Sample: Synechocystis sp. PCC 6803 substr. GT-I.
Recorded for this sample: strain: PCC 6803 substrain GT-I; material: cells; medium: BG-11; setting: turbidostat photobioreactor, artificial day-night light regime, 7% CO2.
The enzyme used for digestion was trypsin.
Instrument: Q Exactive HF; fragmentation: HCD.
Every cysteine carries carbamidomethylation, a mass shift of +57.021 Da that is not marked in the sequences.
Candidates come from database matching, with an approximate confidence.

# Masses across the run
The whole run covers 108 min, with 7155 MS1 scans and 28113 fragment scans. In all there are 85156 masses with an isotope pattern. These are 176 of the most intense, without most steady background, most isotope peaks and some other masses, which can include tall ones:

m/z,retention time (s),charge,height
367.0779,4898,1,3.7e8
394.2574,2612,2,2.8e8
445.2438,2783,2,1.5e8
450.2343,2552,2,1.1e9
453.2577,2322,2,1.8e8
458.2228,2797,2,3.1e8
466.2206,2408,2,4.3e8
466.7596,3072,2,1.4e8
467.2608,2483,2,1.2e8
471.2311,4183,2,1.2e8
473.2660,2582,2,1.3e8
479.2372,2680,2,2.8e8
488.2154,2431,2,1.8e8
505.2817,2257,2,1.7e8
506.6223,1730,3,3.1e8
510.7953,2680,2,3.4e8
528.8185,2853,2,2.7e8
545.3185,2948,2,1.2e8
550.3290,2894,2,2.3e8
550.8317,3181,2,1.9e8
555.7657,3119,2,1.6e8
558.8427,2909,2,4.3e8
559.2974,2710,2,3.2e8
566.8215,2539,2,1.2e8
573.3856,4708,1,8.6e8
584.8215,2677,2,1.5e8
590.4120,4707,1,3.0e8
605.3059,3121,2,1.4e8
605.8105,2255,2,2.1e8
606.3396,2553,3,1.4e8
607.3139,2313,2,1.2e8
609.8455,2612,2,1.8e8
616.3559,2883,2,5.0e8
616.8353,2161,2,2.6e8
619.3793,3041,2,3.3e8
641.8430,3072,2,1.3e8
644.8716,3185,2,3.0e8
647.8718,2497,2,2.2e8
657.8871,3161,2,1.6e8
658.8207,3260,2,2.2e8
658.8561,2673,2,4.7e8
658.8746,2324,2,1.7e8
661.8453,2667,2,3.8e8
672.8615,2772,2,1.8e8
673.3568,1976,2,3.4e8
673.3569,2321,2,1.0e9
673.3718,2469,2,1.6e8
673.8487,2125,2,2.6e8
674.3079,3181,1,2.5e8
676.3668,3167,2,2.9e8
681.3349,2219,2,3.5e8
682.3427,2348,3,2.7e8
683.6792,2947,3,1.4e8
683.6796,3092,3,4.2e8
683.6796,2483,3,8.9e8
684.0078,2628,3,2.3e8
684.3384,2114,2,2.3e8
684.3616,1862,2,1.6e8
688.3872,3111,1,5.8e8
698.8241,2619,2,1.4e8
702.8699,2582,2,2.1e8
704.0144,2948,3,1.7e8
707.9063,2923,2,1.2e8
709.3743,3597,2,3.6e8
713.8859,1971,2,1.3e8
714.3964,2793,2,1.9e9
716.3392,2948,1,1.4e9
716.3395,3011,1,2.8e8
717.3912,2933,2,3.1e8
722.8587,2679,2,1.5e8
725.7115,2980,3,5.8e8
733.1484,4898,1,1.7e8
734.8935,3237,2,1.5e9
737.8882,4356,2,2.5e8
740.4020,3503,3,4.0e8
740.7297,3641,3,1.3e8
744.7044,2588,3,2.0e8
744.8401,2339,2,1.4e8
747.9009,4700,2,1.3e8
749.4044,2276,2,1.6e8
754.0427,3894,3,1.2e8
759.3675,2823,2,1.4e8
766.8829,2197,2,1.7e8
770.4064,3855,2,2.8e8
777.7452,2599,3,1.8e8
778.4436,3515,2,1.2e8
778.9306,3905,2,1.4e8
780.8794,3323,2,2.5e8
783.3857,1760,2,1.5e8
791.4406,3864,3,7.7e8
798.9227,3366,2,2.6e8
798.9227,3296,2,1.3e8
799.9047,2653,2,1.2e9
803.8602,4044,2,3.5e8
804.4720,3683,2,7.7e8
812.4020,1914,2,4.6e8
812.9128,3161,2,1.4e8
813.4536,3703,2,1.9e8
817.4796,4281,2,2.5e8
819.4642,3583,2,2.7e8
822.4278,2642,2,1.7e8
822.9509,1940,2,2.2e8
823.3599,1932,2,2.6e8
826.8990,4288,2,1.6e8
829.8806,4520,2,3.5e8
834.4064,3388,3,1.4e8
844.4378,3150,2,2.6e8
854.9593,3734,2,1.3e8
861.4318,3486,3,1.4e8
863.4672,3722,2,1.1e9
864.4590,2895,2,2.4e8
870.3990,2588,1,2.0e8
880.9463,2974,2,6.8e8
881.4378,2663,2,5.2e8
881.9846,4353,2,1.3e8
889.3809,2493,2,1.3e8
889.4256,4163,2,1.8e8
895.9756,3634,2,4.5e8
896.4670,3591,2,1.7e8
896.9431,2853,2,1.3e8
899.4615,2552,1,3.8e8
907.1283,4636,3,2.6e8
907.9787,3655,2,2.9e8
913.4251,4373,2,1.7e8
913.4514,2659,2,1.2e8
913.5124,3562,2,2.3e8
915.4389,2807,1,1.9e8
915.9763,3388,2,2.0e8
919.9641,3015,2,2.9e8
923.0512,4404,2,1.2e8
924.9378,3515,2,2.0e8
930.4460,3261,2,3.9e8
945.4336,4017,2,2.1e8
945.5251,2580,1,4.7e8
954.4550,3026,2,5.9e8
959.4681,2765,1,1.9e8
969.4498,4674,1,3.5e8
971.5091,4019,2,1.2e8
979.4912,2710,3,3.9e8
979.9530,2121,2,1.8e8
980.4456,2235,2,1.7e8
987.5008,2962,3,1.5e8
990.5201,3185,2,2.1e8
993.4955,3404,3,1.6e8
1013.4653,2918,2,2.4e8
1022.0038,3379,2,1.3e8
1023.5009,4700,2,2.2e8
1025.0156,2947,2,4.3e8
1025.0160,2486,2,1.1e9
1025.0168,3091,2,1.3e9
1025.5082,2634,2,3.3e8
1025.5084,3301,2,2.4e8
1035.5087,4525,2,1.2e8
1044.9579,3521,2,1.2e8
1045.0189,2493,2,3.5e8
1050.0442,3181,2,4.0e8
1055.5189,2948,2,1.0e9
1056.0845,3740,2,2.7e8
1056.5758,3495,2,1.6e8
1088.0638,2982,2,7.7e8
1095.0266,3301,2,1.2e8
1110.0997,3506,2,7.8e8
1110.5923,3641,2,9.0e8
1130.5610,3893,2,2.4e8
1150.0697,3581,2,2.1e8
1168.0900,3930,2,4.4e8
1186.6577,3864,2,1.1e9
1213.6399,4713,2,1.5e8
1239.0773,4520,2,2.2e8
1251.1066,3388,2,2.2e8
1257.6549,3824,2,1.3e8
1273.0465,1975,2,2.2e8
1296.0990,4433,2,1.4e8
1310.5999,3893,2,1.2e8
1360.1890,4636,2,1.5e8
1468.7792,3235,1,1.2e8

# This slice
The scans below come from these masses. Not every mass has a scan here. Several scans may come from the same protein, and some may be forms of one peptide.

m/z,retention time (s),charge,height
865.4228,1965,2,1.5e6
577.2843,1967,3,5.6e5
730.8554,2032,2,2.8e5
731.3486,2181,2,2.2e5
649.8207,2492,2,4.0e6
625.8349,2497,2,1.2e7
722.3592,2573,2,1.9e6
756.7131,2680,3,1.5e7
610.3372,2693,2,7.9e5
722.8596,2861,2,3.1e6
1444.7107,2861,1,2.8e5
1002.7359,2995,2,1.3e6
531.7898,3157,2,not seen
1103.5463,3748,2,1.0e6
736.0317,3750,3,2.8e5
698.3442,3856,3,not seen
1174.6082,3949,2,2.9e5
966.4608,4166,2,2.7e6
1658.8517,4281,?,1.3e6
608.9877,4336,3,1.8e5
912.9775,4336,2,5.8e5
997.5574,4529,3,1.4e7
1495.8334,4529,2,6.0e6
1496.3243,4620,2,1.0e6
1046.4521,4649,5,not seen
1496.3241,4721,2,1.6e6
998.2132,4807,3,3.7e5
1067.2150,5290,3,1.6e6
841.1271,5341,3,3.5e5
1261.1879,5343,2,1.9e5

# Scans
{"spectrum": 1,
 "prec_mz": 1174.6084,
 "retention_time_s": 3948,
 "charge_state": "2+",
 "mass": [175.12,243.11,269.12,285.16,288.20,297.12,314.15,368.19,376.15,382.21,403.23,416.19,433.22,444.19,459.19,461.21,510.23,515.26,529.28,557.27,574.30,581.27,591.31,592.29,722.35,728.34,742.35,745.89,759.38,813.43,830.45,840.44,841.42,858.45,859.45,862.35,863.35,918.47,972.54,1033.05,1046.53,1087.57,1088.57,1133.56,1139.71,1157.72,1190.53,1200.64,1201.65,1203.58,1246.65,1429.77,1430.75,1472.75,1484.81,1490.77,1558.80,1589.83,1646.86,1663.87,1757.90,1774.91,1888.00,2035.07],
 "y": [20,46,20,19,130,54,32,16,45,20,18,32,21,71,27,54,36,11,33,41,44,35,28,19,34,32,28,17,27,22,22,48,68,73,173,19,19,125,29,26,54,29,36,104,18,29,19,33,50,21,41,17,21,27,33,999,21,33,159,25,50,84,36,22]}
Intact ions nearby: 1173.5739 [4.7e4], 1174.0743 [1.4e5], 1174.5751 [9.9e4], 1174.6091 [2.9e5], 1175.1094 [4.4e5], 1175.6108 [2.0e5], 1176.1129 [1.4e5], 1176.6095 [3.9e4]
Identified fragments: y1 +R (175.12); y2 +L (288.20); y3 +D (403.23); y5 +ST (591.31); y6 +M (722.35); y8 +PV (918.47); y10 +GA (1046.53); y11 +S (1133.56); y12 +L (1246.65); y14 +PF (1490.77); y14++ (745.89); y15 +V (1589.83); y16 +G (1646.86); y17 +Q (1774.91); y18 +I (1888.00); y19 +F (2035.07); b3 +GNA (243.11); b4 +A (314.15); b5 +F (461.21); b6 +I (574.30); b8 +QG (759.38); b9 +V (858.45); b15 (1430.75); b18 +PVM (1757.90); y14-H2O (1472.75); b4-NH3 (297.12); b5-NH3 (444.19); b6-NH3 (557.27); b8-NH3 (742.35); b9-H2O (840.44); b9-NH3 (841.42); a5 (433.22); a9 (830.45); internal QGV (285.16); internal QGVP (382.21)
Suggested sequence: GNAAFIQGVPFLSGAPVMSTDLR (prob. 98%)
Protein: UDP-N-acetylglucosamine 1-carboxyvinyltransferase (murA, Q55673)

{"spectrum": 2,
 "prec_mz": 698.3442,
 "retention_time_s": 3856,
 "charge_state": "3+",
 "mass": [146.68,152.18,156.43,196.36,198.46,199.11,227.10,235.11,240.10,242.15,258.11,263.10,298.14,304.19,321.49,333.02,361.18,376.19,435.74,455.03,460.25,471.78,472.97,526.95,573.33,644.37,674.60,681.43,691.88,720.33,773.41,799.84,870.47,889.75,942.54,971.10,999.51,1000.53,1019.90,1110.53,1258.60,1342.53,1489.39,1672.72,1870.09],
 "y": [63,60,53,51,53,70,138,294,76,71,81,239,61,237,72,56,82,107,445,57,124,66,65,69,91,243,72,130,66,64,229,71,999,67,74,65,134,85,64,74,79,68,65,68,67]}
Identified fragments: y3 +GER (361.18); y4 +V (460.25); y5 +I (573.33); y6 +A (644.37); y7 +E (773.41); y8 +P (870.47); y8++ (435.74); y9 +E (999.51); b2 +DF (263.10); b3 +L (376.19); y10-NH3 (1110.53); b6-H2O (720.33); a2 (235.11); internal EP-CO (199.11); internal EP (227.10); internal EQ-H2O (240.10); internal LQ (242.15); internal EQ (258.11); internal PEA (298.14)
Suggested sequence: DFLQSFVEQEPEAIVGER (prob. 99%)
Protein: Phycocyanin alpha phycocyanobilin lyase CpcF (cpcF, P72652)

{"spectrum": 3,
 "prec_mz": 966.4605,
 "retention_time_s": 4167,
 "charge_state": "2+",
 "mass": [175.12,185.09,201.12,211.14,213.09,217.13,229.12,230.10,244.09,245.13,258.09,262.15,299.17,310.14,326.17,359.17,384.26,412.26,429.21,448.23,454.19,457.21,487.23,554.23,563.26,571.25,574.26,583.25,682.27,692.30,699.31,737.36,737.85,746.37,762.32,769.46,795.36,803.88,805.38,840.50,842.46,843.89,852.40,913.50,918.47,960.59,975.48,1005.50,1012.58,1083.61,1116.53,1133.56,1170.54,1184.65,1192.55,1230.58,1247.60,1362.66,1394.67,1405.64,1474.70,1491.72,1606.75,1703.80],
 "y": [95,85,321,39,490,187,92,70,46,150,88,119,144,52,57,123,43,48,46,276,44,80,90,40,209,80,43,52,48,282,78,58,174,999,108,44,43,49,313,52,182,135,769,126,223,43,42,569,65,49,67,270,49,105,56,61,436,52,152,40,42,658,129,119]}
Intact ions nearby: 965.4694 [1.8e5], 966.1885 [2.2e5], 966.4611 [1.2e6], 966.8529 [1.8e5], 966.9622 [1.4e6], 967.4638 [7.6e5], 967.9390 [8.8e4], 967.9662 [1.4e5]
Identified fragments: y1 +R (175.12); y2 +S (262.15); y3 +W (448.23); y4 +D (563.26); y5 +E (692.30); y6 +L (805.38); y7 +L (918.47); y8 +S (1005.50); y9 +Q (1133.56); y10 +N (1247.60); y11 +F (1394.67); y12 +P (1491.72); y12++ (746.37); y13 +D (1606.75); y13++ (803.88); y14 +P (1703.80); y14++ (852.40); b2 +DL (229.12); b3 +P (326.17); y9-NH3 (1116.53); y10-NH3 (1230.58); y12-NH3 (1474.70); y12-H2O++ (737.36); y12-NH3++ (737.85); y13-NH3++ (795.36); y14-NH3++ (843.89); a2 (201.12); internal PD-CO (185.09); internal LP (211.14); internal PD (213.09); internal PF-CO (217.13); internal PF (245.13); internal PDP (310.14); internal PFN (359.17); internal PDPF (457.21); internal PFNQ (487.23); internal PDPFN (571.25); internal PFNQS (574.26); internal PDPFNQ (699.31)
Suggested sequence: DLPDPFNQSLLEDWSR (prob. 99%)
Protein: Slr1272 protein (slr1272, P74184)

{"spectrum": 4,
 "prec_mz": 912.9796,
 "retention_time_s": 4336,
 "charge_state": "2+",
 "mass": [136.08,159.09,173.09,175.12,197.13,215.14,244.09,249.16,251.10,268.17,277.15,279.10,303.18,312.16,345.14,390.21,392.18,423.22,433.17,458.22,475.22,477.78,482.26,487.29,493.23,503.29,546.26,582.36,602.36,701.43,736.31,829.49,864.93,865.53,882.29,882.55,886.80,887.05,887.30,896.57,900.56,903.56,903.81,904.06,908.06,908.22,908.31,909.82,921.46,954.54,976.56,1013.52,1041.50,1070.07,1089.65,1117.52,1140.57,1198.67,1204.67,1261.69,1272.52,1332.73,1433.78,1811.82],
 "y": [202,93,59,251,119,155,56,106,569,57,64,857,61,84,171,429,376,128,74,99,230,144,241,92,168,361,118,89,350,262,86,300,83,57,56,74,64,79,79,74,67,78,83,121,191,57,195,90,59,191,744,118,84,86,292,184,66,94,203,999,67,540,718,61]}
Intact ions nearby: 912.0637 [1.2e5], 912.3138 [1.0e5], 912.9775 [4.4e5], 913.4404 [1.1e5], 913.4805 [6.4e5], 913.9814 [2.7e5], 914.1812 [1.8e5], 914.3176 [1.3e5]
Identified fragments: y1 +R (175.12); y2 +Q (303.18); y3 +S (390.21); y4 +L (503.29); y5 +V (602.36); y6 +V (701.43); y7 +Q (829.49); y8 +F (976.56); y9 +I (1089.65); y10 +D (1204.67); y11 +G (1261.69); y12 +A (1332.73); y13 +T (1433.78); b2 +DY (279.10); b3 +I (392.18); b4 +T (493.23); b7 +AGD (736.31); b4-H2O (475.22); b5-H2O (546.26); a2 (251.10); internal TA (173.09); internal IT-H2O (197.13); internal IT (215.14); internal AGD (244.09); internal YI-CO (249.16); internal YI (277.15); internal TAGD (345.14); imm. Y (136.08)
Suggested sequence: DYITAGDIFQVVLSQR (prob. 99%)
Protein: Anthranilate synthase component 1 (trpE, P20170)

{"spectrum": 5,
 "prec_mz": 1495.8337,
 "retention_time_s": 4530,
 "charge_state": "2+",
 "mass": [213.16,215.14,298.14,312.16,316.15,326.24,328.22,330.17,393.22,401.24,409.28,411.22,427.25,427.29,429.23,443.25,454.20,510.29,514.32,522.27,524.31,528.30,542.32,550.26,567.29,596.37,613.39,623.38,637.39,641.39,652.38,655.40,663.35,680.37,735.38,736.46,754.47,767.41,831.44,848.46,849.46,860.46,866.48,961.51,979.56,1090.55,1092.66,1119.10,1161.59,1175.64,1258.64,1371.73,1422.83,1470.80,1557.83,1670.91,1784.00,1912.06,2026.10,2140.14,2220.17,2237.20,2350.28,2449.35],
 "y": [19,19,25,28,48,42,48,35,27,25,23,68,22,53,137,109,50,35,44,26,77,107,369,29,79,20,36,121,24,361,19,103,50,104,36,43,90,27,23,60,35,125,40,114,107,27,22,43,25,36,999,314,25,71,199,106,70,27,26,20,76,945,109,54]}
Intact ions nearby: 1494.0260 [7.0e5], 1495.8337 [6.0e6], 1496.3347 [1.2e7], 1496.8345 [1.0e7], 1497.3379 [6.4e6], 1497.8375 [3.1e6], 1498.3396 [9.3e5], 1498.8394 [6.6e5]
Identified fragments: y3 +AFR (393.22); y4 +E (522.27); y7 +PLQ (860.46); y8 +T (961.51); y9 +E (1090.55); y10 +A (1161.59); y11 +P (1258.64); y12 +I (1371.73); y13 +V (1470.80); y14 +S (1557.83); y15 +L (1670.91); y16 +L (1784.00); y17 +Q (1912.06); y18 +N (2026.10); y19 +N (2140.14); y20 +P (2237.20); y20++ (1119.10); y21 +I (2350.28); y21++ (1175.64); y22 +V (2449.35); b3 +VDT (316.15); b4 +L (429.23); b5 +I (542.32); b6 +V (641.39); b7 +I (754.47); y20-NH3 (2220.17); b3-H2O (298.14); b4-H2O (411.22); b5-H2O (524.31); b6-H2O (623.38); b7-H2O (736.46); a4 (401.24); a5 (514.32); a6 (613.39); internal IV (213.16); internal TL (215.14); internal DTL-H2O (312.16); internal LIV (326.24); internal TLI (328.22); internal DTL (330.17); internal TLIV (427.29); internal DTLI (443.25); internal PNNQ (454.20); internal PNNQL (567.29); internal PNNQLL (680.37)
Suggested sequence: VDTLIVIPNNQLLSVIPAETPLQEAFR (prob. 99%)
Protein: Cell division protein FtsZ (ftsZ, P73456)

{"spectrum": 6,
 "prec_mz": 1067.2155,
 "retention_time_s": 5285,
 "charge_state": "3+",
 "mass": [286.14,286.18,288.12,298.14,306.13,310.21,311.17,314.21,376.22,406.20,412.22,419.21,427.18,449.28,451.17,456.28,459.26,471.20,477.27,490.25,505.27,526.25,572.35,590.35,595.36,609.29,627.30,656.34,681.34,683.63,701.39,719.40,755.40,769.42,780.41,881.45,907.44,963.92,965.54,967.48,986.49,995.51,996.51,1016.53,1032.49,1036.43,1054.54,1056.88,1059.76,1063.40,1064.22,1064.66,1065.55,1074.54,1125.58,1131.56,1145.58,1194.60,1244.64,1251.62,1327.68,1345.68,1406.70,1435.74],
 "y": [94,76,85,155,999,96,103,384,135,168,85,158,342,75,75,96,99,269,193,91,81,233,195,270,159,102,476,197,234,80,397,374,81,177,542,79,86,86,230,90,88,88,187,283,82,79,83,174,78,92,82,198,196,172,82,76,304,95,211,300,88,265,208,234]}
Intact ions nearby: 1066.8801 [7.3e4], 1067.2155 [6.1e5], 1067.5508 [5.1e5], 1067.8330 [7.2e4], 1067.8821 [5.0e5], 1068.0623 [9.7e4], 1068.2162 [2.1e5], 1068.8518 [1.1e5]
Identified fragments: y3 +TGE (306.13); y4 +I (419.21); y5 +A (490.25); y10 (1074.54); y28+++ (995.51); b3 +TIV (314.21); b4 +Y (477.27); b5 +L (590.35); b6 +E (719.40); b9 +PEA (1016.53); b10 +E (1145.58); b11 +V (1244.64); b12 +T (1345.68); y3-H2O (288.12); b4-H2O (459.26); b5-H2O (572.35); b6-H2O (701.39); b12-H2O (1327.68); a4 (449.28); internal VEG (286.14); internal AIT (286.18); internal PEA (298.14); internal PLV (310.21); internal PGGV (311.17); internal IVY (376.22); internal YLE (406.20); internal EPEA (427.18); internal PGGVC (471.20); internal VYLE (505.27); internal PEAEV (526.25); internal PLVWV (595.36); internal PEAEVT (627.30)
Suggested sequence: TIVYLEPEAEVTPGGVCPLVWVEGLAITGE picked at isotope +1 (prob. 90%)
Protein: Sll0887 protein (sll0887, Q55361)

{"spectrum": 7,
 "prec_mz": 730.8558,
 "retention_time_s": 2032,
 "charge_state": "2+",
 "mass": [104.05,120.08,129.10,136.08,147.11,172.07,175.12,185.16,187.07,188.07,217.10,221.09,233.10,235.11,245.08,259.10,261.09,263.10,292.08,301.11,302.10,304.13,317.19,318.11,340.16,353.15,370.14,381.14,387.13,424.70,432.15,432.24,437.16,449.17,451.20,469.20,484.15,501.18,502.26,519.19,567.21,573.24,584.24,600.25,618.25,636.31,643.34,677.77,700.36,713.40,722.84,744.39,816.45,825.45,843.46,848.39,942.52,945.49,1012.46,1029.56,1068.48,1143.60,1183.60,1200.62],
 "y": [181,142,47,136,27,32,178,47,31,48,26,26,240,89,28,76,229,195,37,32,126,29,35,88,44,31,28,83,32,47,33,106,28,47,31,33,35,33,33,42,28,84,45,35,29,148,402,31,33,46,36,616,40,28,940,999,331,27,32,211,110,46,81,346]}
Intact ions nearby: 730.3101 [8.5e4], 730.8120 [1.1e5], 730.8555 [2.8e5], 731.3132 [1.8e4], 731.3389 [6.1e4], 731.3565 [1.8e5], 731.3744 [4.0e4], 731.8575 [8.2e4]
Identified fragments: y1 +R (175.12); y5 (643.34); y6 +T (744.39); y7 +V (843.46); y8 +V (942.52); y9 +S (1029.56); y10 +N (1143.60); y11 +G (1200.62); b2 +ME (261.09); b3 +G (318.11); b4 +N (432.15); b5 +S (519.19); b6 +V (618.25); y7-H2O (825.45); y11-NH3 (1183.60); b5-H2O (501.18); b6-H2O (600.25); a2 (233.10); internal GN (172.07); internal EG (187.07); internal GNS (259.10); internal EGN (301.11); imm. M (104.05)
Suggested sequence: MEGNSVVTPEIER (prob. 99%)
Protein: Phycocyanin alpha phycocyanobilin lyase CpcF (cpcF, P72652)

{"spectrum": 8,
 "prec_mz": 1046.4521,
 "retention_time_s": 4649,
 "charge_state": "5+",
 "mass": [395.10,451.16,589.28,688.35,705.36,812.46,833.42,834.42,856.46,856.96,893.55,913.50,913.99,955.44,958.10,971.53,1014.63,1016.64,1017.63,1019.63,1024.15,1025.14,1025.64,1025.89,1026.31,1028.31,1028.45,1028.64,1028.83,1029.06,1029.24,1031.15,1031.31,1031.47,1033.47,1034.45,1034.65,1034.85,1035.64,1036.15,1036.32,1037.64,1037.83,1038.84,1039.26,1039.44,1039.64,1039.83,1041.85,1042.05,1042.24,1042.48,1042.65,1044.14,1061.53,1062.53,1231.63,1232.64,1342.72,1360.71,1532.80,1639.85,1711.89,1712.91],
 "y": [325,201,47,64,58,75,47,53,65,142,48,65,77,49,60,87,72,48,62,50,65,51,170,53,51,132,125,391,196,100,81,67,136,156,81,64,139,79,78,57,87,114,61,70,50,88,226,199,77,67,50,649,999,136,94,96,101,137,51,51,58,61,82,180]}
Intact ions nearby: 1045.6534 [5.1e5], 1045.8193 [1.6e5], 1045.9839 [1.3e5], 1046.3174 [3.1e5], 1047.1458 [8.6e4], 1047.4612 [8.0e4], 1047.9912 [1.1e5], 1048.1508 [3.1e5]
Identified fragments: none made
Suggested sequence: no reliable match

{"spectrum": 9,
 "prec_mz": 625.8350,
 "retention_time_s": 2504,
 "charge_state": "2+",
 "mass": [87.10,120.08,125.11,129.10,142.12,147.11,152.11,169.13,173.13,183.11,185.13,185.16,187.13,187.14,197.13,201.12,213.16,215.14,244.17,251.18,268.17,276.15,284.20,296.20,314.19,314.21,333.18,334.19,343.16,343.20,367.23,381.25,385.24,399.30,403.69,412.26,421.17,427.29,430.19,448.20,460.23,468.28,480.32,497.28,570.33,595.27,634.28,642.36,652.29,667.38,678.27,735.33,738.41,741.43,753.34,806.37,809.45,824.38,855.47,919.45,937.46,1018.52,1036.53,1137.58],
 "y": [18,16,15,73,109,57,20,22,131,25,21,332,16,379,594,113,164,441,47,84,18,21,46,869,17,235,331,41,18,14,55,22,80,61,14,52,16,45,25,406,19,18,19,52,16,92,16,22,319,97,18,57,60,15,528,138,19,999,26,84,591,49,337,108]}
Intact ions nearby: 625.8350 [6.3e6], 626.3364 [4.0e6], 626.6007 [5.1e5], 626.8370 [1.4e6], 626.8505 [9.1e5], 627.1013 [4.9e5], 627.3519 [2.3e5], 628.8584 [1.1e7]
Identified fragments: y1 +K (147.11); y2 +E (276.15); y3 +G (333.18); y4 +N[Deamidated] (448.20); y5 +F (595.27); y6 +G (652.29); y7 +T (753.34); y8 +A (824.38); y9 +I (937.46); y10 +V (1036.53); y11 +T (1137.58); b2 +IT (215.14); b3 +V (314.21); b4 +I (427.29); y1-H2O (129.10); y4-H2O (430.19); y6-H2O (634.28); y7-H2O (735.33); y8-H2O (806.37); y8-H2O++ (403.69); y9-H2O (919.45); y9-H2O++ (460.23); y10-H2O (1018.52); b2-H2O (197.13); b3-H2O (296.20); b5-H2O (480.32); a2 (187.14); a4 (399.30); internal TV-CO (173.13); internal TV-H2O (183.11); internal IA (185.13); internal VI-CO (185.16); internal TV (201.12); internal VI (213.16); internal VIA (284.20); internal IATG (343.20); internal TVIA (385.24); internal TGFN[Deamidated] (421.17); imm. F (120.08)
Suggested sequence: ITVIATGFN[Deamidated]GEK (prob. 99%)
Protein: Cell division protein FtsZ (ftsZ, P73456)

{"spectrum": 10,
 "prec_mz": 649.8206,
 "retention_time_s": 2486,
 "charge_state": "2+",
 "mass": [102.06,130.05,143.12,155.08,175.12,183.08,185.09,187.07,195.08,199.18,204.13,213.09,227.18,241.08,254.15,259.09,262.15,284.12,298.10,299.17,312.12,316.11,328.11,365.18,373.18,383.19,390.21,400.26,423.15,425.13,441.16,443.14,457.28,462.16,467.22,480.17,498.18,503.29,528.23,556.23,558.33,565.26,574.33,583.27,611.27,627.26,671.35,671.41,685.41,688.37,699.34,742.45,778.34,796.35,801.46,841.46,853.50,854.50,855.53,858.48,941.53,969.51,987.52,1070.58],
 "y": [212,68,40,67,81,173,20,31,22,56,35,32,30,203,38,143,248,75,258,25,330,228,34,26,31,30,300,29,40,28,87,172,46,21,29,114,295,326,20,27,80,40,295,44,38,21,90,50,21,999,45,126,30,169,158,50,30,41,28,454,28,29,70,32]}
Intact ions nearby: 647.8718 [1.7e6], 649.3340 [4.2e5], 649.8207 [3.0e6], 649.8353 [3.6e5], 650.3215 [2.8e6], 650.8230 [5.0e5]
Identified fragments: y1 +R (175.12); y2 +S (262.15); y3 +Q (390.21); y4 +L (503.29); y5 +A (574.33); y6 +N (688.37); y7 +I (801.46); y8 +G (858.48); y9 +E (987.52); b2 +[Gln->pyro-Glu]-QA (183.08); b3 +E (312.12); b4 +E (441.16); b5 +G (498.18); b6 +I (611.27); b8 +NA (796.35); y3-NH3 (373.18); y6-NH3 (671.35); y8-NH3 (841.46); y9-H2O (969.51); b4-H2O (423.15); b5-H2O (480.17); b8-H2O (778.34); a2 (155.08); a3 (284.12); a6 (583.27); internal EG (187.07); internal EE-H2O (241.08); internal EE (259.09); internal EEG-H2O (298.10); internal INA (299.17); internal EEG (316.11); imm. E (102.06)
Suggested sequence: [Gln->pyro-Glu]-QAEEGINALQSR (prob. 99%)
Protein: Cell division protein FtsZ (ftsZ, P73456)

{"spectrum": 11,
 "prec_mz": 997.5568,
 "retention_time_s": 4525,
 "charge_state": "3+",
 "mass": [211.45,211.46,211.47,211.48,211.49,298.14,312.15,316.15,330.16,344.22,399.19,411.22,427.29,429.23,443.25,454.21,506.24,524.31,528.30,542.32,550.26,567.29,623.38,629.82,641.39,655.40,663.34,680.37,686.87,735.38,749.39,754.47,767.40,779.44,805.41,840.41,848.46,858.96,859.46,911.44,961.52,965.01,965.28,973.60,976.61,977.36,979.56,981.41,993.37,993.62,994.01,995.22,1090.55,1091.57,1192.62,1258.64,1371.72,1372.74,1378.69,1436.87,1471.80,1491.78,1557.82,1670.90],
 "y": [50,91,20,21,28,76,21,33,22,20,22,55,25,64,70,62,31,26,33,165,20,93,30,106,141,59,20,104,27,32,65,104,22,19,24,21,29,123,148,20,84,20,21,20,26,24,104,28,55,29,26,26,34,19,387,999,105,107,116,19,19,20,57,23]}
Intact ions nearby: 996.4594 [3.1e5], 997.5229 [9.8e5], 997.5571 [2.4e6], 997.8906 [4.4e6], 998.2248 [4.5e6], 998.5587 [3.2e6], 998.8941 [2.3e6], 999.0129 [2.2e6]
The same neutral mass as scan 5, in a different charge state and at about the same time. Shared peaks include that scan's b6, b7, y8, y9, y11, y12, y14 and y15.
Identified fragments: y8 (961.52); y9 +E (1090.55); y11 +PA (1258.64); y11++ (629.82); y12 +I (1371.72); y14 +SV (1557.82); y15 +L (1670.90); b3 +VDT (316.15); b4 +L (429.23); b5 +I (542.32); b6 +V (641.39); b7 +I (754.47); b3-H2O (298.14); b4-H2O (411.22); b5-H2O (524.31); b6-H2O (623.38); internal DTL-H2O (312.15); internal DTL (330.16); internal PAET (399.19); internal TLIV (427.29); internal DTLI (443.25); internal PNNQ (454.21); internal PNNQL (567.29); internal PNNQLL (680.37); y12 iso1 (1372.74)
Suggested sequence: VDTLIVIPNNQLLSVIPAETPLQEAFR (prob. 90%)
Protein: Cell division protein FtsZ (ftsZ, P73456)

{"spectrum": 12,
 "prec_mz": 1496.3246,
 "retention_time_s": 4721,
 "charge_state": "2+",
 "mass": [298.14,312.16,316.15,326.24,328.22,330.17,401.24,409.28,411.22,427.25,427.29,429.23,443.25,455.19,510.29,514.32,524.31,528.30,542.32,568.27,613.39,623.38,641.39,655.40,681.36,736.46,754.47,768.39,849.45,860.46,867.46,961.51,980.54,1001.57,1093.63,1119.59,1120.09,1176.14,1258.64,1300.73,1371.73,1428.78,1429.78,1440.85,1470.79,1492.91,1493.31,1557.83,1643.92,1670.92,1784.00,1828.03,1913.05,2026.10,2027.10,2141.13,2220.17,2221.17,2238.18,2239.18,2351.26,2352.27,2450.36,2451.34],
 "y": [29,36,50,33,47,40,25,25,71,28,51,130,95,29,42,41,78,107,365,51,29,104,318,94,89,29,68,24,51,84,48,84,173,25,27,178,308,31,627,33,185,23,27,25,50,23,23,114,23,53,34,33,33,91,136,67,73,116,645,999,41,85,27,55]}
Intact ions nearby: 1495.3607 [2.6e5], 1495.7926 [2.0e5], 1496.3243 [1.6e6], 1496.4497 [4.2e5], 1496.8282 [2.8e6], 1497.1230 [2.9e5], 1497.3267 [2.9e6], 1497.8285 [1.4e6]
Relative to scan 5, the neutral mass is about 0.98 Da heavier. The peaks in common include scan 5's y8, y11, y12, y13, y14, y15, y16 and y18. Moved by the same mass, divided by the ion's charge: scan 5's y19 to 2141.13, y20 to 2238.18, y20++ to 1119.59, y21 to 2351.26, y21++ to 1176.14.
Identified fragments: y7 (860.46); y8 +T (961.51); y11 +PAE (1258.64); y12 +I (1371.73); y13 +V (1470.79); y14 +S (1557.83); y15 +L (1670.92); y16 +L (1784.00); y18 +NQ (2026.10); y19 +N[Deamidated] (2141.13); y20 +P (2238.18); y20++ (1119.59); y21 +I (2351.26); y21++ (1176.14); b3 +VDT (316.15); b4 +L (429.23); b5 +I (542.32); b6 +V (641.39); b7 +I (754.47); y20-H2O (2220.17); y20-NH3 (2221.17); b3-H2O (298.14); b4-H2O (411.22); b5-H2O (524.31); b6-H2O (623.38); b7-H2O (736.46); a4 (401.24); a5 (514.32); a6 (613.39); internal DTL-H2O (312.16); internal LIV (326.24); internal TLI (328.22); internal DTL (330.17); internal TLIV (427.29); internal DTLI (443.25); internal PN[Deamidated]NQ (455.19); internal PN[Deamidated]NQL (568.27); internal PN[Deamidated]NQLL (681.36); y20++ iso1 (1120.09); y18 iso1 (2027.10); y20 iso1 (2239.18); y21 iso1 (2352.27)
Suggested sequence: VDTLIVIPN[Deamidated]NQLLSVIPAETPLQEAFR (prob. 60%); or VDTLIVIPNNQ[Deamidated]LLSVIPAETPLQEAFR (prob. 20%); or VDTLIVIPNN[Deamidated]QLLSVIPAETPLQEAFR (prob. 15%)
Protein: Cell division protein FtsZ (ftsZ, P73456)

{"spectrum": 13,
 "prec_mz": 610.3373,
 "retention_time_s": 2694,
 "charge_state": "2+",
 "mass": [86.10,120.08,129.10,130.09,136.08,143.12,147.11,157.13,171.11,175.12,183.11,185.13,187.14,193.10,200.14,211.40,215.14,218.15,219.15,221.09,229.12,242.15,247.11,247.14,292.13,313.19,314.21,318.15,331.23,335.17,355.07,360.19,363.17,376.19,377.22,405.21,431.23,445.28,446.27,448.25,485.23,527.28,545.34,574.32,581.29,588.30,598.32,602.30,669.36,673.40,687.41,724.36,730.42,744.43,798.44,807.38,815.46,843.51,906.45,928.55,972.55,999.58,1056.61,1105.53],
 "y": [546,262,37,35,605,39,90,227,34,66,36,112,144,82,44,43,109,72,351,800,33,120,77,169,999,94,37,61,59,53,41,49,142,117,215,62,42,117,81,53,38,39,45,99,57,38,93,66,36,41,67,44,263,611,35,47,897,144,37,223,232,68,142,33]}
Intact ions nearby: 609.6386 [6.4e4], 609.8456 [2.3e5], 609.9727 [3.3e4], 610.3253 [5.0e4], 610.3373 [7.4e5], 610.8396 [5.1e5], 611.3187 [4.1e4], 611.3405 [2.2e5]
Identified fragments: y1 +K (147.11); y2 +A (218.15); y3 +L (331.23); y4 +N (445.28); y5 +E (574.32); y6 +L (687.41); y7 +G (744.43); y8 +A (815.46); y9 +I (928.55); y10 +A (999.58); y11 +G (1056.61); b2 +YG (221.09); b3 +A (292.13); b4 +I (405.21); y1-H2O (129.10); y1-NH3 (130.09); y2-H2O (200.14); y3-NH3 (314.21); y8-NH3 (798.44); a2 (193.10); a4 (377.22); internal GL-CO (143.12); internal AI-CO (157.13); internal GL (171.11); internal AI (185.13); internal GAI (242.15); internal GAIA (313.19); imm. L/I (86.10); imm. Y (136.08)
Suggested sequence: YGAIAGLENLAK (prob. 99%)
Protein: Phycocyanin alpha phycocyanobilin lyase CpcF (cpcF, P72652)

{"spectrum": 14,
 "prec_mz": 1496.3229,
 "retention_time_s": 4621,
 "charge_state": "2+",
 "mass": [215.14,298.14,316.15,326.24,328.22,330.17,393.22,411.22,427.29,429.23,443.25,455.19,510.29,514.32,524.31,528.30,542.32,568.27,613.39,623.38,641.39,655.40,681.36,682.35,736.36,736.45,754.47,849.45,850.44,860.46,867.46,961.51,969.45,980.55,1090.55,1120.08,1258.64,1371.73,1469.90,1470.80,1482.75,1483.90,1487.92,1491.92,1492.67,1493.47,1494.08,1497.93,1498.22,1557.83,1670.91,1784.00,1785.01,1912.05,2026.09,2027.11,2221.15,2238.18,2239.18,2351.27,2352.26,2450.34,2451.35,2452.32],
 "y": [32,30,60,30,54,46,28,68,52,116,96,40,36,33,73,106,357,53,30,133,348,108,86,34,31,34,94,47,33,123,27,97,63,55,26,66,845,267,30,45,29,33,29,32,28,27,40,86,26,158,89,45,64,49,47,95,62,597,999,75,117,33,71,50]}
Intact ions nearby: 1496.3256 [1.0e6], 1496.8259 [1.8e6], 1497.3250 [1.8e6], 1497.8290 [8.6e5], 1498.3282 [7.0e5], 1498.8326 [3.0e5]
Against scan 5, this peptide measures about 0.98 Da heavier. The peaks in common include scan 5's y11, y12, y13, y14, y15, y16, y17 and y18. Shifted by that mass: scan 5's y20 to 2238.18, y21 to 2351.27, y22 to 2450.34.
Identified fragments: y3 +AFR (393.22); y7 (860.46); y8 +T (961.51); y9 +E (1090.55); y11 +PA (1258.64); y12 +I (1371.73); y13 +V (1470.80); y14 +S (1557.83); y15 +L (1670.91); y16 +L (1784.00); y17 +Q (1912.05); y18 +N (2026.09); y20 +PN[Deamidated] (2238.18); y21 +I (2351.27); y22 +V (2450.34); b3 +VDT (316.15); b4 +L (429.23); b5 +I (542.32); b6 +V (641.39); b7 +I (754.47); y20-NH3 (2221.15); b3-H2O (298.14); b4-H2O (411.22); b5-H2O (524.31); b6-H2O (623.38); b7-H2O (736.45); a5 (514.32); a6 (613.39); internal TL (215.14); internal LIV (326.24); internal TLI (328.22); internal DTL (330.17); internal TLIV (427.29); internal DTLI (443.25); internal PN[Deamidated]NQ (455.19); internal PN[Deamidated]NQL (568.27); internal PN[Deamidated]NQLL (681.36); y16 iso1 (1785.01); y18 iso1 (2027.11); y20 iso1 (2239.18); y21 iso1 (2352.26); y22 iso1 (2451.35)
Suggested sequence: VDTLIVIPN[Deamidated]NQLLSVIPAETPLQEAFR (prob. 70%); or VDTLIVIPNN[Deamidated]QLLSVIPAETPLQEAFR (prob. 25%)
Protein: Cell division protein FtsZ (ftsZ, P73456)

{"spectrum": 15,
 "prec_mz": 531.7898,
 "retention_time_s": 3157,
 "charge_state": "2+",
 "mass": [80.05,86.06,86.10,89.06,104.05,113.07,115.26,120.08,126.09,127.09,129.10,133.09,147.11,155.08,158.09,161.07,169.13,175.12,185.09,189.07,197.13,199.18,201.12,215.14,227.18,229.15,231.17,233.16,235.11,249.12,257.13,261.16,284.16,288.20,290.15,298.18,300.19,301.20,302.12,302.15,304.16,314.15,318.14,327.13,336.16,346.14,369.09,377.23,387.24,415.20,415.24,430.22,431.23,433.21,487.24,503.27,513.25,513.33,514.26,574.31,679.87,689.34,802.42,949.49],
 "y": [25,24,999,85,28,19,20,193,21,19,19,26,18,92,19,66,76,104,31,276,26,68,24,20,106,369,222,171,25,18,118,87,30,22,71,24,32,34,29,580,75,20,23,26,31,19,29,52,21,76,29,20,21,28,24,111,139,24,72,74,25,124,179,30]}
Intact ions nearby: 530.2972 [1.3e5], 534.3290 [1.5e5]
Identified fragments: y1 +R (175.12); y4 +VNW (574.31); y5 +D (689.34); y6 +L (802.42); y7 +F (949.49); b2 +IF (261.16); y1-NH3 (158.09); a2 (233.16); imm. L/I (86.10); imm. F (120.08)
Suggested sequence: IFLDVNWR (prob. 99%)
Protein: Fructokinase (cscK, P73521)

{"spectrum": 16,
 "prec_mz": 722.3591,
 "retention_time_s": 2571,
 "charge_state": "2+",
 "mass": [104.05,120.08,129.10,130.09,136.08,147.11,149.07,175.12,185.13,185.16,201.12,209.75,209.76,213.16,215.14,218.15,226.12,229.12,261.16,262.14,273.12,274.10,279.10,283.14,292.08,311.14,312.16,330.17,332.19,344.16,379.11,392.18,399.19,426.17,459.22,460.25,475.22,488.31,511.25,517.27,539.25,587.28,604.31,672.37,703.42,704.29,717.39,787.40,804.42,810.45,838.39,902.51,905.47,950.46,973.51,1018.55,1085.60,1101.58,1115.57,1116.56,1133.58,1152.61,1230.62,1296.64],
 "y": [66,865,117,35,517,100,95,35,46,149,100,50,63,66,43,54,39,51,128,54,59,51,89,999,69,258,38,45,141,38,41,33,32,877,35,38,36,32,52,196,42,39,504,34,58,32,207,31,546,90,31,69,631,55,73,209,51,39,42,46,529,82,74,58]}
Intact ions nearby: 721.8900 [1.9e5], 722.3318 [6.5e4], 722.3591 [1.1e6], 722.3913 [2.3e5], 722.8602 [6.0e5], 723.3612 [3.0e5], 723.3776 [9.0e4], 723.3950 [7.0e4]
Identified fragments: y1 +K (147.11); y2 +N (261.16); y3 +A (332.19); y4 +Q (460.25); y5 +G (517.27); y6 +S (604.31); y7 +I (717.39); y8 +S (804.42); y9 +T (905.47); y10 +L (1018.55); y11 +D (1133.58); y12 +Y (1296.64); b2 +FY (311.14); b3 +D (426.17); b4 +L (539.25); y1-H2O (129.10); y1-NH3 (130.09); y6-NH3 (587.28); y8-NH3 (787.40); y11-H2O (1115.57); y11-NH3 (1116.56); a2 (283.14); a4 (511.25); internal SI (201.12); internal LT (215.14); internal DL (229.12); internal SGQ (273.12); internal YD (279.10); internal DLT-H2O (312.16); internal DLT (330.17); internal SGQA (344.16); internal YDL (392.18); imm. F (120.08); imm. Y (136.08)
Suggested sequence: FYDLTSISGQANK (prob. 99%)
Protein: Slr1272 protein (slr1272, P74184)
Another precursor seems to contribute: MCSYAQGMALIAK, 2+, precursor 722.34. Ions: y2 (218.15); b2 (292.08); b3 (379.11); y7 (703.42); y9 (902.51); y11 (1152.61)

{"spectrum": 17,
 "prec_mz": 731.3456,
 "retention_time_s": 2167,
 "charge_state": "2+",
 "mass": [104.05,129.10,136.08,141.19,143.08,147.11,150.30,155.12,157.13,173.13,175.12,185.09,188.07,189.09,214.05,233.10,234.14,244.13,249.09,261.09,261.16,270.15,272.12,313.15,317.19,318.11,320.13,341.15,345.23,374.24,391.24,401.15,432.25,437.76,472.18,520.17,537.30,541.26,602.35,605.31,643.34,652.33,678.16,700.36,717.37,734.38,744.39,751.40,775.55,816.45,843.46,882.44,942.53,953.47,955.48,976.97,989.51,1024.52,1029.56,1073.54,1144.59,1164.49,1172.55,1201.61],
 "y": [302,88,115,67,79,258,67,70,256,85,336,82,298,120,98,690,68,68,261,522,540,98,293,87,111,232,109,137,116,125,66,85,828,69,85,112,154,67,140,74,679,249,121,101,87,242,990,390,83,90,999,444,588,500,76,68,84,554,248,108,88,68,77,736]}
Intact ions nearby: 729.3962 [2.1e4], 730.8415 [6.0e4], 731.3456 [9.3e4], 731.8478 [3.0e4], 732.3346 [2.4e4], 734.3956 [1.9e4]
Against scan 7, this peptide measures about 0.98 Da heavier. Recurring here: that scan's b2, b3, y1, y5, y6, y7, y8 and y9. Moved by the same mass: that scan's b5 to 520.17, y10 to 1144.59, y11 to 1201.61.
Identified fragments: y1 +R (175.12); y5 (643.34); y6 +T (744.39); y7 +V (843.46); y8 +V (942.53); y9 +S (1029.56); y10 +N[Deamidated] (1144.59); y11 +G (1201.61); b2 +ME (261.09); b3 +G (318.11); b5 +N[Deamidated]S (520.17); a2 (233.10); imm. M (104.05)
Suggested sequence: MEGN[Deamidated]SVVTPEIER (prob. 98%)
Protein: Phycocyanin alpha phycocyanobilin lyase CpcF (cpcF, P72652)
Another precursor seems to contribute: STTM[Oxidation]AAMVDYINK, 2+, precursor 730.84. Ions: y1 (147.11); b2 (189.09); y2 (261.16); y3 (374.24); y4 (537.30); y5 (652.33); y6 (751.40); y7 (882.44); y8 (953.47); y9 (1024.52)

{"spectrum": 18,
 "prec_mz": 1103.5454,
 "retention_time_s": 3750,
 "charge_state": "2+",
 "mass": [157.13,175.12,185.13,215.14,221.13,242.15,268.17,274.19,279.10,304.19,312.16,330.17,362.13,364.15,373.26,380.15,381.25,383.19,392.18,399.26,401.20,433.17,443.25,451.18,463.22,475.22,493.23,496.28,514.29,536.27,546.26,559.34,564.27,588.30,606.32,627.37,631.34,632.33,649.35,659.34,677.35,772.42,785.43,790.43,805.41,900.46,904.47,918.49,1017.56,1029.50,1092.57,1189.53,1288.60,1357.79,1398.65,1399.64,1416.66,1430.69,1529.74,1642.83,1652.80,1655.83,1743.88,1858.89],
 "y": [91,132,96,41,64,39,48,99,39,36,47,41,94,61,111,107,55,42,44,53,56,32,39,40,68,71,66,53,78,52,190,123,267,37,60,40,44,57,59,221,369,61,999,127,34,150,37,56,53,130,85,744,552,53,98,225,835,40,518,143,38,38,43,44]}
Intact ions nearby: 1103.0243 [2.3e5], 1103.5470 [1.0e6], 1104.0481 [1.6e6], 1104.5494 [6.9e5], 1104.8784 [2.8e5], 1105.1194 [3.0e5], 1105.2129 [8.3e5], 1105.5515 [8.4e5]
Identified fragments: y1 +R (175.12); y2 +V (274.19); y3 +V (373.26); y4 +W (559.34); y6 +PE (785.43); y7 +D (900.46); y8 +E (1029.50); y9 +C (1189.53); y10 +V (1288.60); y11 +Q (1416.66); y12 +I (1529.74); y13 +L (1642.83); y14 +T (1743.88); y15 +D (1858.89); b2 +AI (185.13); b4 +YD (463.22); b5 +T (564.27); b6 +L (677.35); b7 +I (790.43); b8 +Q (918.49); b9 +V (1017.56); y11-H2O (1398.65); y11-NH3 (1399.64); b5-H2O (546.26); b6-H2O (659.34); b7-H2O (772.42); a2 (157.13); a5 (536.27); a6 (649.35); internal TL (215.14); internal IQ (242.15); internal YD (279.10); internal DTL-H2O (312.16); internal DTL (330.17); internal YDT-H2O (362.13); internal YDT (380.15); internal IYD (392.18); internal DTLI (443.25); internal IYDT (493.23)
Suggested sequence: AIYDTLIQVCEDPEWVVR (prob. 99%)
Protein: Phycocyanin alpha phycocyanobilin lyase CpcF (cpcF, P72652)

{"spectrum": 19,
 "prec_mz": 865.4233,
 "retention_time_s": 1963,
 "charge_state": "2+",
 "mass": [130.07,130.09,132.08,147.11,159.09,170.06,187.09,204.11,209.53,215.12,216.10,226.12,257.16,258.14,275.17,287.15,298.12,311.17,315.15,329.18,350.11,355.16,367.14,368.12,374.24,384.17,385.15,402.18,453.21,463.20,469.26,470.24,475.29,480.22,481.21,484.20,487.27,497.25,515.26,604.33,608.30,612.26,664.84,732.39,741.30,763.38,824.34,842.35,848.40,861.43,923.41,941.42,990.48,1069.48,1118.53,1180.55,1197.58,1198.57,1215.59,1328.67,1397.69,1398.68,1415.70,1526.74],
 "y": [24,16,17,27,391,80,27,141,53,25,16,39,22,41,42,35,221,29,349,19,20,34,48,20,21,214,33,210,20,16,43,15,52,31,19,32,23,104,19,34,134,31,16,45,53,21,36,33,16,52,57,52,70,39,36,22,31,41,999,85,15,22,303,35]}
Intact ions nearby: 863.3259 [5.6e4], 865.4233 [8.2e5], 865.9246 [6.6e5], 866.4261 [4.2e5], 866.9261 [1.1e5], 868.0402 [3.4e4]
Identified fragments: y1 +K (147.11); y2 +Q (275.17); y3 +V (374.24); y4 +T (475.29); y5 +E (604.33); y6 +Q (732.39); y7 +E (861.43); y8 +E (990.48); y9 +Q (1118.53); y10 +P (1215.59); y10++ (608.30); y11 +L (1328.67); y11++ (664.84); y12 +S (1415.70); b2 +WQ (315.15); b3 +S (402.18); b4 +L (515.26); y1-NH3 (130.09); y2-H2O (257.16); y2-NH3 (258.14); y10-H2O (1197.58); y10-NH3 (1198.57); y12-H2O (1397.69); y12-NH3 (1398.68); y13-NH3 (1526.74); y13-H2O++ (763.38); b2-NH3 (298.12); b3-H2O (384.17); b3-NH3 (385.15); b4-H2O (497.25); a2 (287.15); a4 (487.27); internal QS (216.10); internal PQ (226.12); internal QSL-H2O (311.17); internal QSL (329.18); internal PQE (355.16); internal PQEE (484.20); internal PQEEQ (612.26); internal PQEEQE (741.30); imm. W (159.09)
Suggested sequence: WQSLPQEEQETVQK (prob. 99%)
Protein: Phycocyanin alpha phycocyanobilin lyase CpcF (cpcF, P72652)

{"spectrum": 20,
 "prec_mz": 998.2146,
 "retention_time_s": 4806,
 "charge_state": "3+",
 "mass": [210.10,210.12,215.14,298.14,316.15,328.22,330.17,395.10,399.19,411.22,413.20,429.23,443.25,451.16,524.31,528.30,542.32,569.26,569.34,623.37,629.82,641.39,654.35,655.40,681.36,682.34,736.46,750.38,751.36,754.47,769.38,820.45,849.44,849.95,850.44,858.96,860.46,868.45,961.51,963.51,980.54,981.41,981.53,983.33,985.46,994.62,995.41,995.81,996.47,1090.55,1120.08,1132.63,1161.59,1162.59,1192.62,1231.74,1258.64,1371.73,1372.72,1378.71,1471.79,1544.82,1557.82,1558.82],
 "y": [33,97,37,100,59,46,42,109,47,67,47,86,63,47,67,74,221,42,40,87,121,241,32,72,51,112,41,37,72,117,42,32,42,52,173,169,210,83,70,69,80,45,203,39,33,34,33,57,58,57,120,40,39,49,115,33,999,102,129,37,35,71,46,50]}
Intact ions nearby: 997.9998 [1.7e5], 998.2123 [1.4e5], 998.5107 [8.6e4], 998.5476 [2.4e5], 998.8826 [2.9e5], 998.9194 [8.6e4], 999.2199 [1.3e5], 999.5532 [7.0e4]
Relative to scan 5, the neutral mass is about 1.97 Da heavier. Shared peaks include scan 5's b7, y7, y8, y9, y10, y11, y12 and y14. Shifted by that mass, divided by the ion's charge: that scan's y20++ to 1120.08.
Identified fragments: y7 (860.46); y8 +T (961.51); y9 +E (1090.55); y10 +A (1161.59); y11 +P (1258.64); y11++ (629.82); y12 +I (1371.73); y14 +SV (1557.82); y20++ (1120.08); b3 +VDT (316.15); b4 +L (429.23); b5 +I (542.32); b6 +V (641.39); b7 +I (754.47); b3-H2O (298.14); b4-H2O (411.22); b5-H2O (524.31); b6-H2O (623.37); b7-H2O (736.46); b11-NH3 (1192.62); internal TL (215.14); internal TLI (328.22); internal DTL (330.17); internal PAET (399.19); internal DTLI (443.25); internal PN[Deamidated]N[Deamidated]QL (569.26); internal PN[Deamidated]N[Deamidated]QLL (682.34); y10 iso1 (1162.59); y12 iso1 (1372.72); y14 iso1 (1558.82)
Suggested sequence: VDTLIVIPN[Deamidated]N[Deamidated]QLLSVIPAETPLQEAFR (prob. 55%); or VDTLIVIPN[Deamidated]NQ[Deamidated]LLSVIPAETPLQEAFR (prob. 15%); or VDTLIVIPNN[Deamidated]Q[Deamidated]LLSVIPAETPLQEAFR (prob. 10%)
Protein: Cell division protein FtsZ (ftsZ, P73456)

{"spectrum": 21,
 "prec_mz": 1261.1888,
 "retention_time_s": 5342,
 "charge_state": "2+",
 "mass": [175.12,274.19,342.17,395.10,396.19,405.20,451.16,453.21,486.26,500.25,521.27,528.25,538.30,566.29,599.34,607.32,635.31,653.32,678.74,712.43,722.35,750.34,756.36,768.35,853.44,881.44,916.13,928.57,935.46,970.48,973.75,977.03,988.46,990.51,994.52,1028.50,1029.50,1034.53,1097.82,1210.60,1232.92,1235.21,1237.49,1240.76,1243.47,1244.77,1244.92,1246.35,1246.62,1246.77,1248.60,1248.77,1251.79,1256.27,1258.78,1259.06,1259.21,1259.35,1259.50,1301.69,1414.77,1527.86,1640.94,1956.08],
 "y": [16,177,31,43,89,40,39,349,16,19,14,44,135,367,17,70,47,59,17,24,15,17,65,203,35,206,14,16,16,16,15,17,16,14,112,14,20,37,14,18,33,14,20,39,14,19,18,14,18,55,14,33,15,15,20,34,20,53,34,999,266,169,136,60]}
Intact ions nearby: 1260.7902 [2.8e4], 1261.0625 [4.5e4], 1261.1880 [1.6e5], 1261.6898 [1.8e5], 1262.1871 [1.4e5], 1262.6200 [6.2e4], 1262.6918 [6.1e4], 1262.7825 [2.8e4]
Identified fragments: y1 +R (175.12); y2 +V (274.19); y5 +FAD (607.32); y6 +D (722.35); y8 +NV (935.46); y9 +V (1034.53); y12 +PGL (1301.69); y13 +I (1414.77); y14 +I (1527.86); y15 +I (1640.94); y18 +SDI (1956.08); b4 (396.19); b5 +G (453.21); b6 +I (566.29); b7 +S (653.32); b8 +D (768.35); b9 +I (881.44); b10 +I (994.52); b7-H2O (635.31); b8-H2O (750.34); a6 (538.30); a9 (853.44)
Suggested sequence: [Gln->pyro-Glu]-QGVQGISDIIIIPGLVNVDFADVR (prob. 99%)
Protein: Cell division protein FtsZ (ftsZ, P73456)

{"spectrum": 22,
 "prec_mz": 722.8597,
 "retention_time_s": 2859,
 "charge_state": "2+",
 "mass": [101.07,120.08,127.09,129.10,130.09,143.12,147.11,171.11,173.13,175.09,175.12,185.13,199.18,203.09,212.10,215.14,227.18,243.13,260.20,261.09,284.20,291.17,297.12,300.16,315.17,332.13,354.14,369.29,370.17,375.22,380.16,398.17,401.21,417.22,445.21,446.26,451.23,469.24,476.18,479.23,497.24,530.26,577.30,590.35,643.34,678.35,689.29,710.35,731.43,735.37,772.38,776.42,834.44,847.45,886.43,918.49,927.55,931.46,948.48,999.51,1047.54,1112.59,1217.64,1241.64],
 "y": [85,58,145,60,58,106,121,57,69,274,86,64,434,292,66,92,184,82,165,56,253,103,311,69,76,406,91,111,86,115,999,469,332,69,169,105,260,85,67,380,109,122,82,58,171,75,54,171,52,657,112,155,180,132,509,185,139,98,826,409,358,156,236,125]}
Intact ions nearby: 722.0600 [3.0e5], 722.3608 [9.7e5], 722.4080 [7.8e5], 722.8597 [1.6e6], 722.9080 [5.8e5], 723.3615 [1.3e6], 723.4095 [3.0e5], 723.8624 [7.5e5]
Identified fragments: y1 +R (175.12); y3 +PE (401.21); y4 +E (530.26); y5 +L (643.34); y6 +E (772.38); y7 +N (886.43); y8 +I (999.51); y9 +I (1112.59); y10 +E (1241.64); b2 +AM (203.09); b3 +E (332.13); b4 +I (445.21); a2 (175.09); a4 (417.22)
Suggested sequence: AMEIINELEPER picked at isotope +1 (prob. 99%)
Protein: Anthranilate synthase component 1 (trpE, P20170)

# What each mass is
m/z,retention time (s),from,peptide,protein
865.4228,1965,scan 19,WQSLPQEEQETVQK,cpcF
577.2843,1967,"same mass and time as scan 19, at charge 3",WQSLPQEEQETVQK,cpcF
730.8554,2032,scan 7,MEGNSVVTPEIER,cpcF
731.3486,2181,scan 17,MEGN[Deamidated]SVVTPEIER,cpcF
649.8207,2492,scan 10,[Gln->pyro-Glu]-QAEEGINALQSR,ftsZ
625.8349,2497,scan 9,ITVIATGFN[Deamidated]GEK,ftsZ
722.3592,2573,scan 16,FYDLTSISGQANK,Slr1272 protein (P74184)
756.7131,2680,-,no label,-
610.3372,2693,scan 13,YGAIAGLENLAK,cpcF
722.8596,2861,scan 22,AMEIINELEPER picked at isotope +1,trpE
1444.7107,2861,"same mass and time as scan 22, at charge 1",AMEIINELEPER picked at isotope +1,trpE
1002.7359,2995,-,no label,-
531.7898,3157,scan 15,IFLDVNWR,cscK
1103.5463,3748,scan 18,AIYDTLIQVCEDPEWVVR,cpcF
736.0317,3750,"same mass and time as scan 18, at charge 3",AIYDTLIQVCEDPEWVVR,cpcF
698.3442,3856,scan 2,DFLQSFVEQEPEAIVGER,cpcF
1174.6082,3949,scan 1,GNAAFIQGVPFLSGAPVMSTDLR,murA
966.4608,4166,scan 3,DLPDPFNQSLLEDWSR,Slr1272 protein (P74184)
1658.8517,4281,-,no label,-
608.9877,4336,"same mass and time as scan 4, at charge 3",DYITAGDIFQVVLSQR,trpE
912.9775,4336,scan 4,DYITAGDIFQVVLSQR,trpE
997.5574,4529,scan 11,VDTLIVIPNNQLLSVIPAETPLQEAFR,ftsZ
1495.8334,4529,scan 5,VDTLIVIPNNQLLSVIPAETPLQEAFR,ftsZ
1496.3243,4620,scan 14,VDTLIVIPN[Deamidated]NQLLSVIPAETPLQEAFR (site uncertain),ftsZ
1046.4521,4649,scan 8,no label,-
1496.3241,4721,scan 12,VDTLIVIPN[Deamidated]NQLLSVIPAETPLQEAFR (site uncertain),ftsZ
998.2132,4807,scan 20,VDTLIVIPN[Deamidated]N[Deamidated]QLLSVIPAETPLQEAFR (site uncertain),ftsZ
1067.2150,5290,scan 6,TIVYLEPEAEVTPGGVCPLVWVEGLAITGE picked at isotope +1,Sll0887 protein (Q55361)
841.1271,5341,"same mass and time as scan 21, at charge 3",[Gln->pyro-Glu]-QGVQGISDIIIIPGLVNVDFADVR,ftsZ
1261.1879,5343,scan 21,[Gln->pyro-Glu]-QGVQGISDIIIIPGLVNVDFADVR,ftsZ

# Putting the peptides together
- Scans 2, 7, 13, 17, 18 and 19: 5 peptides of Phycocyanin alpha phycocyanobilin lyase CpcF (cpcF, P72652). These scans cover residues 1-13, 132-175 and 186-203 of its 214 residues.
- Scans 3 and 16: 2 peptides of Slr1272 protein (slr1272, P74184). These scans cover residues 167-179 and 223-238 of its 254 residues.
- Scans 4 and 22: 2 peptides of Anthranilate synthase component 1 (trpE, P20170). These scans cover residues 245-260 and 423-434 of its 508 residues.
- Scans 5, 9, 10, 11, 12, 14, 20 and 21: 4 peptides of Cell division protein FtsZ (ftsZ, P73456). These scans cover residues 201-239, 247-270 and 363-374 of its 430 residues.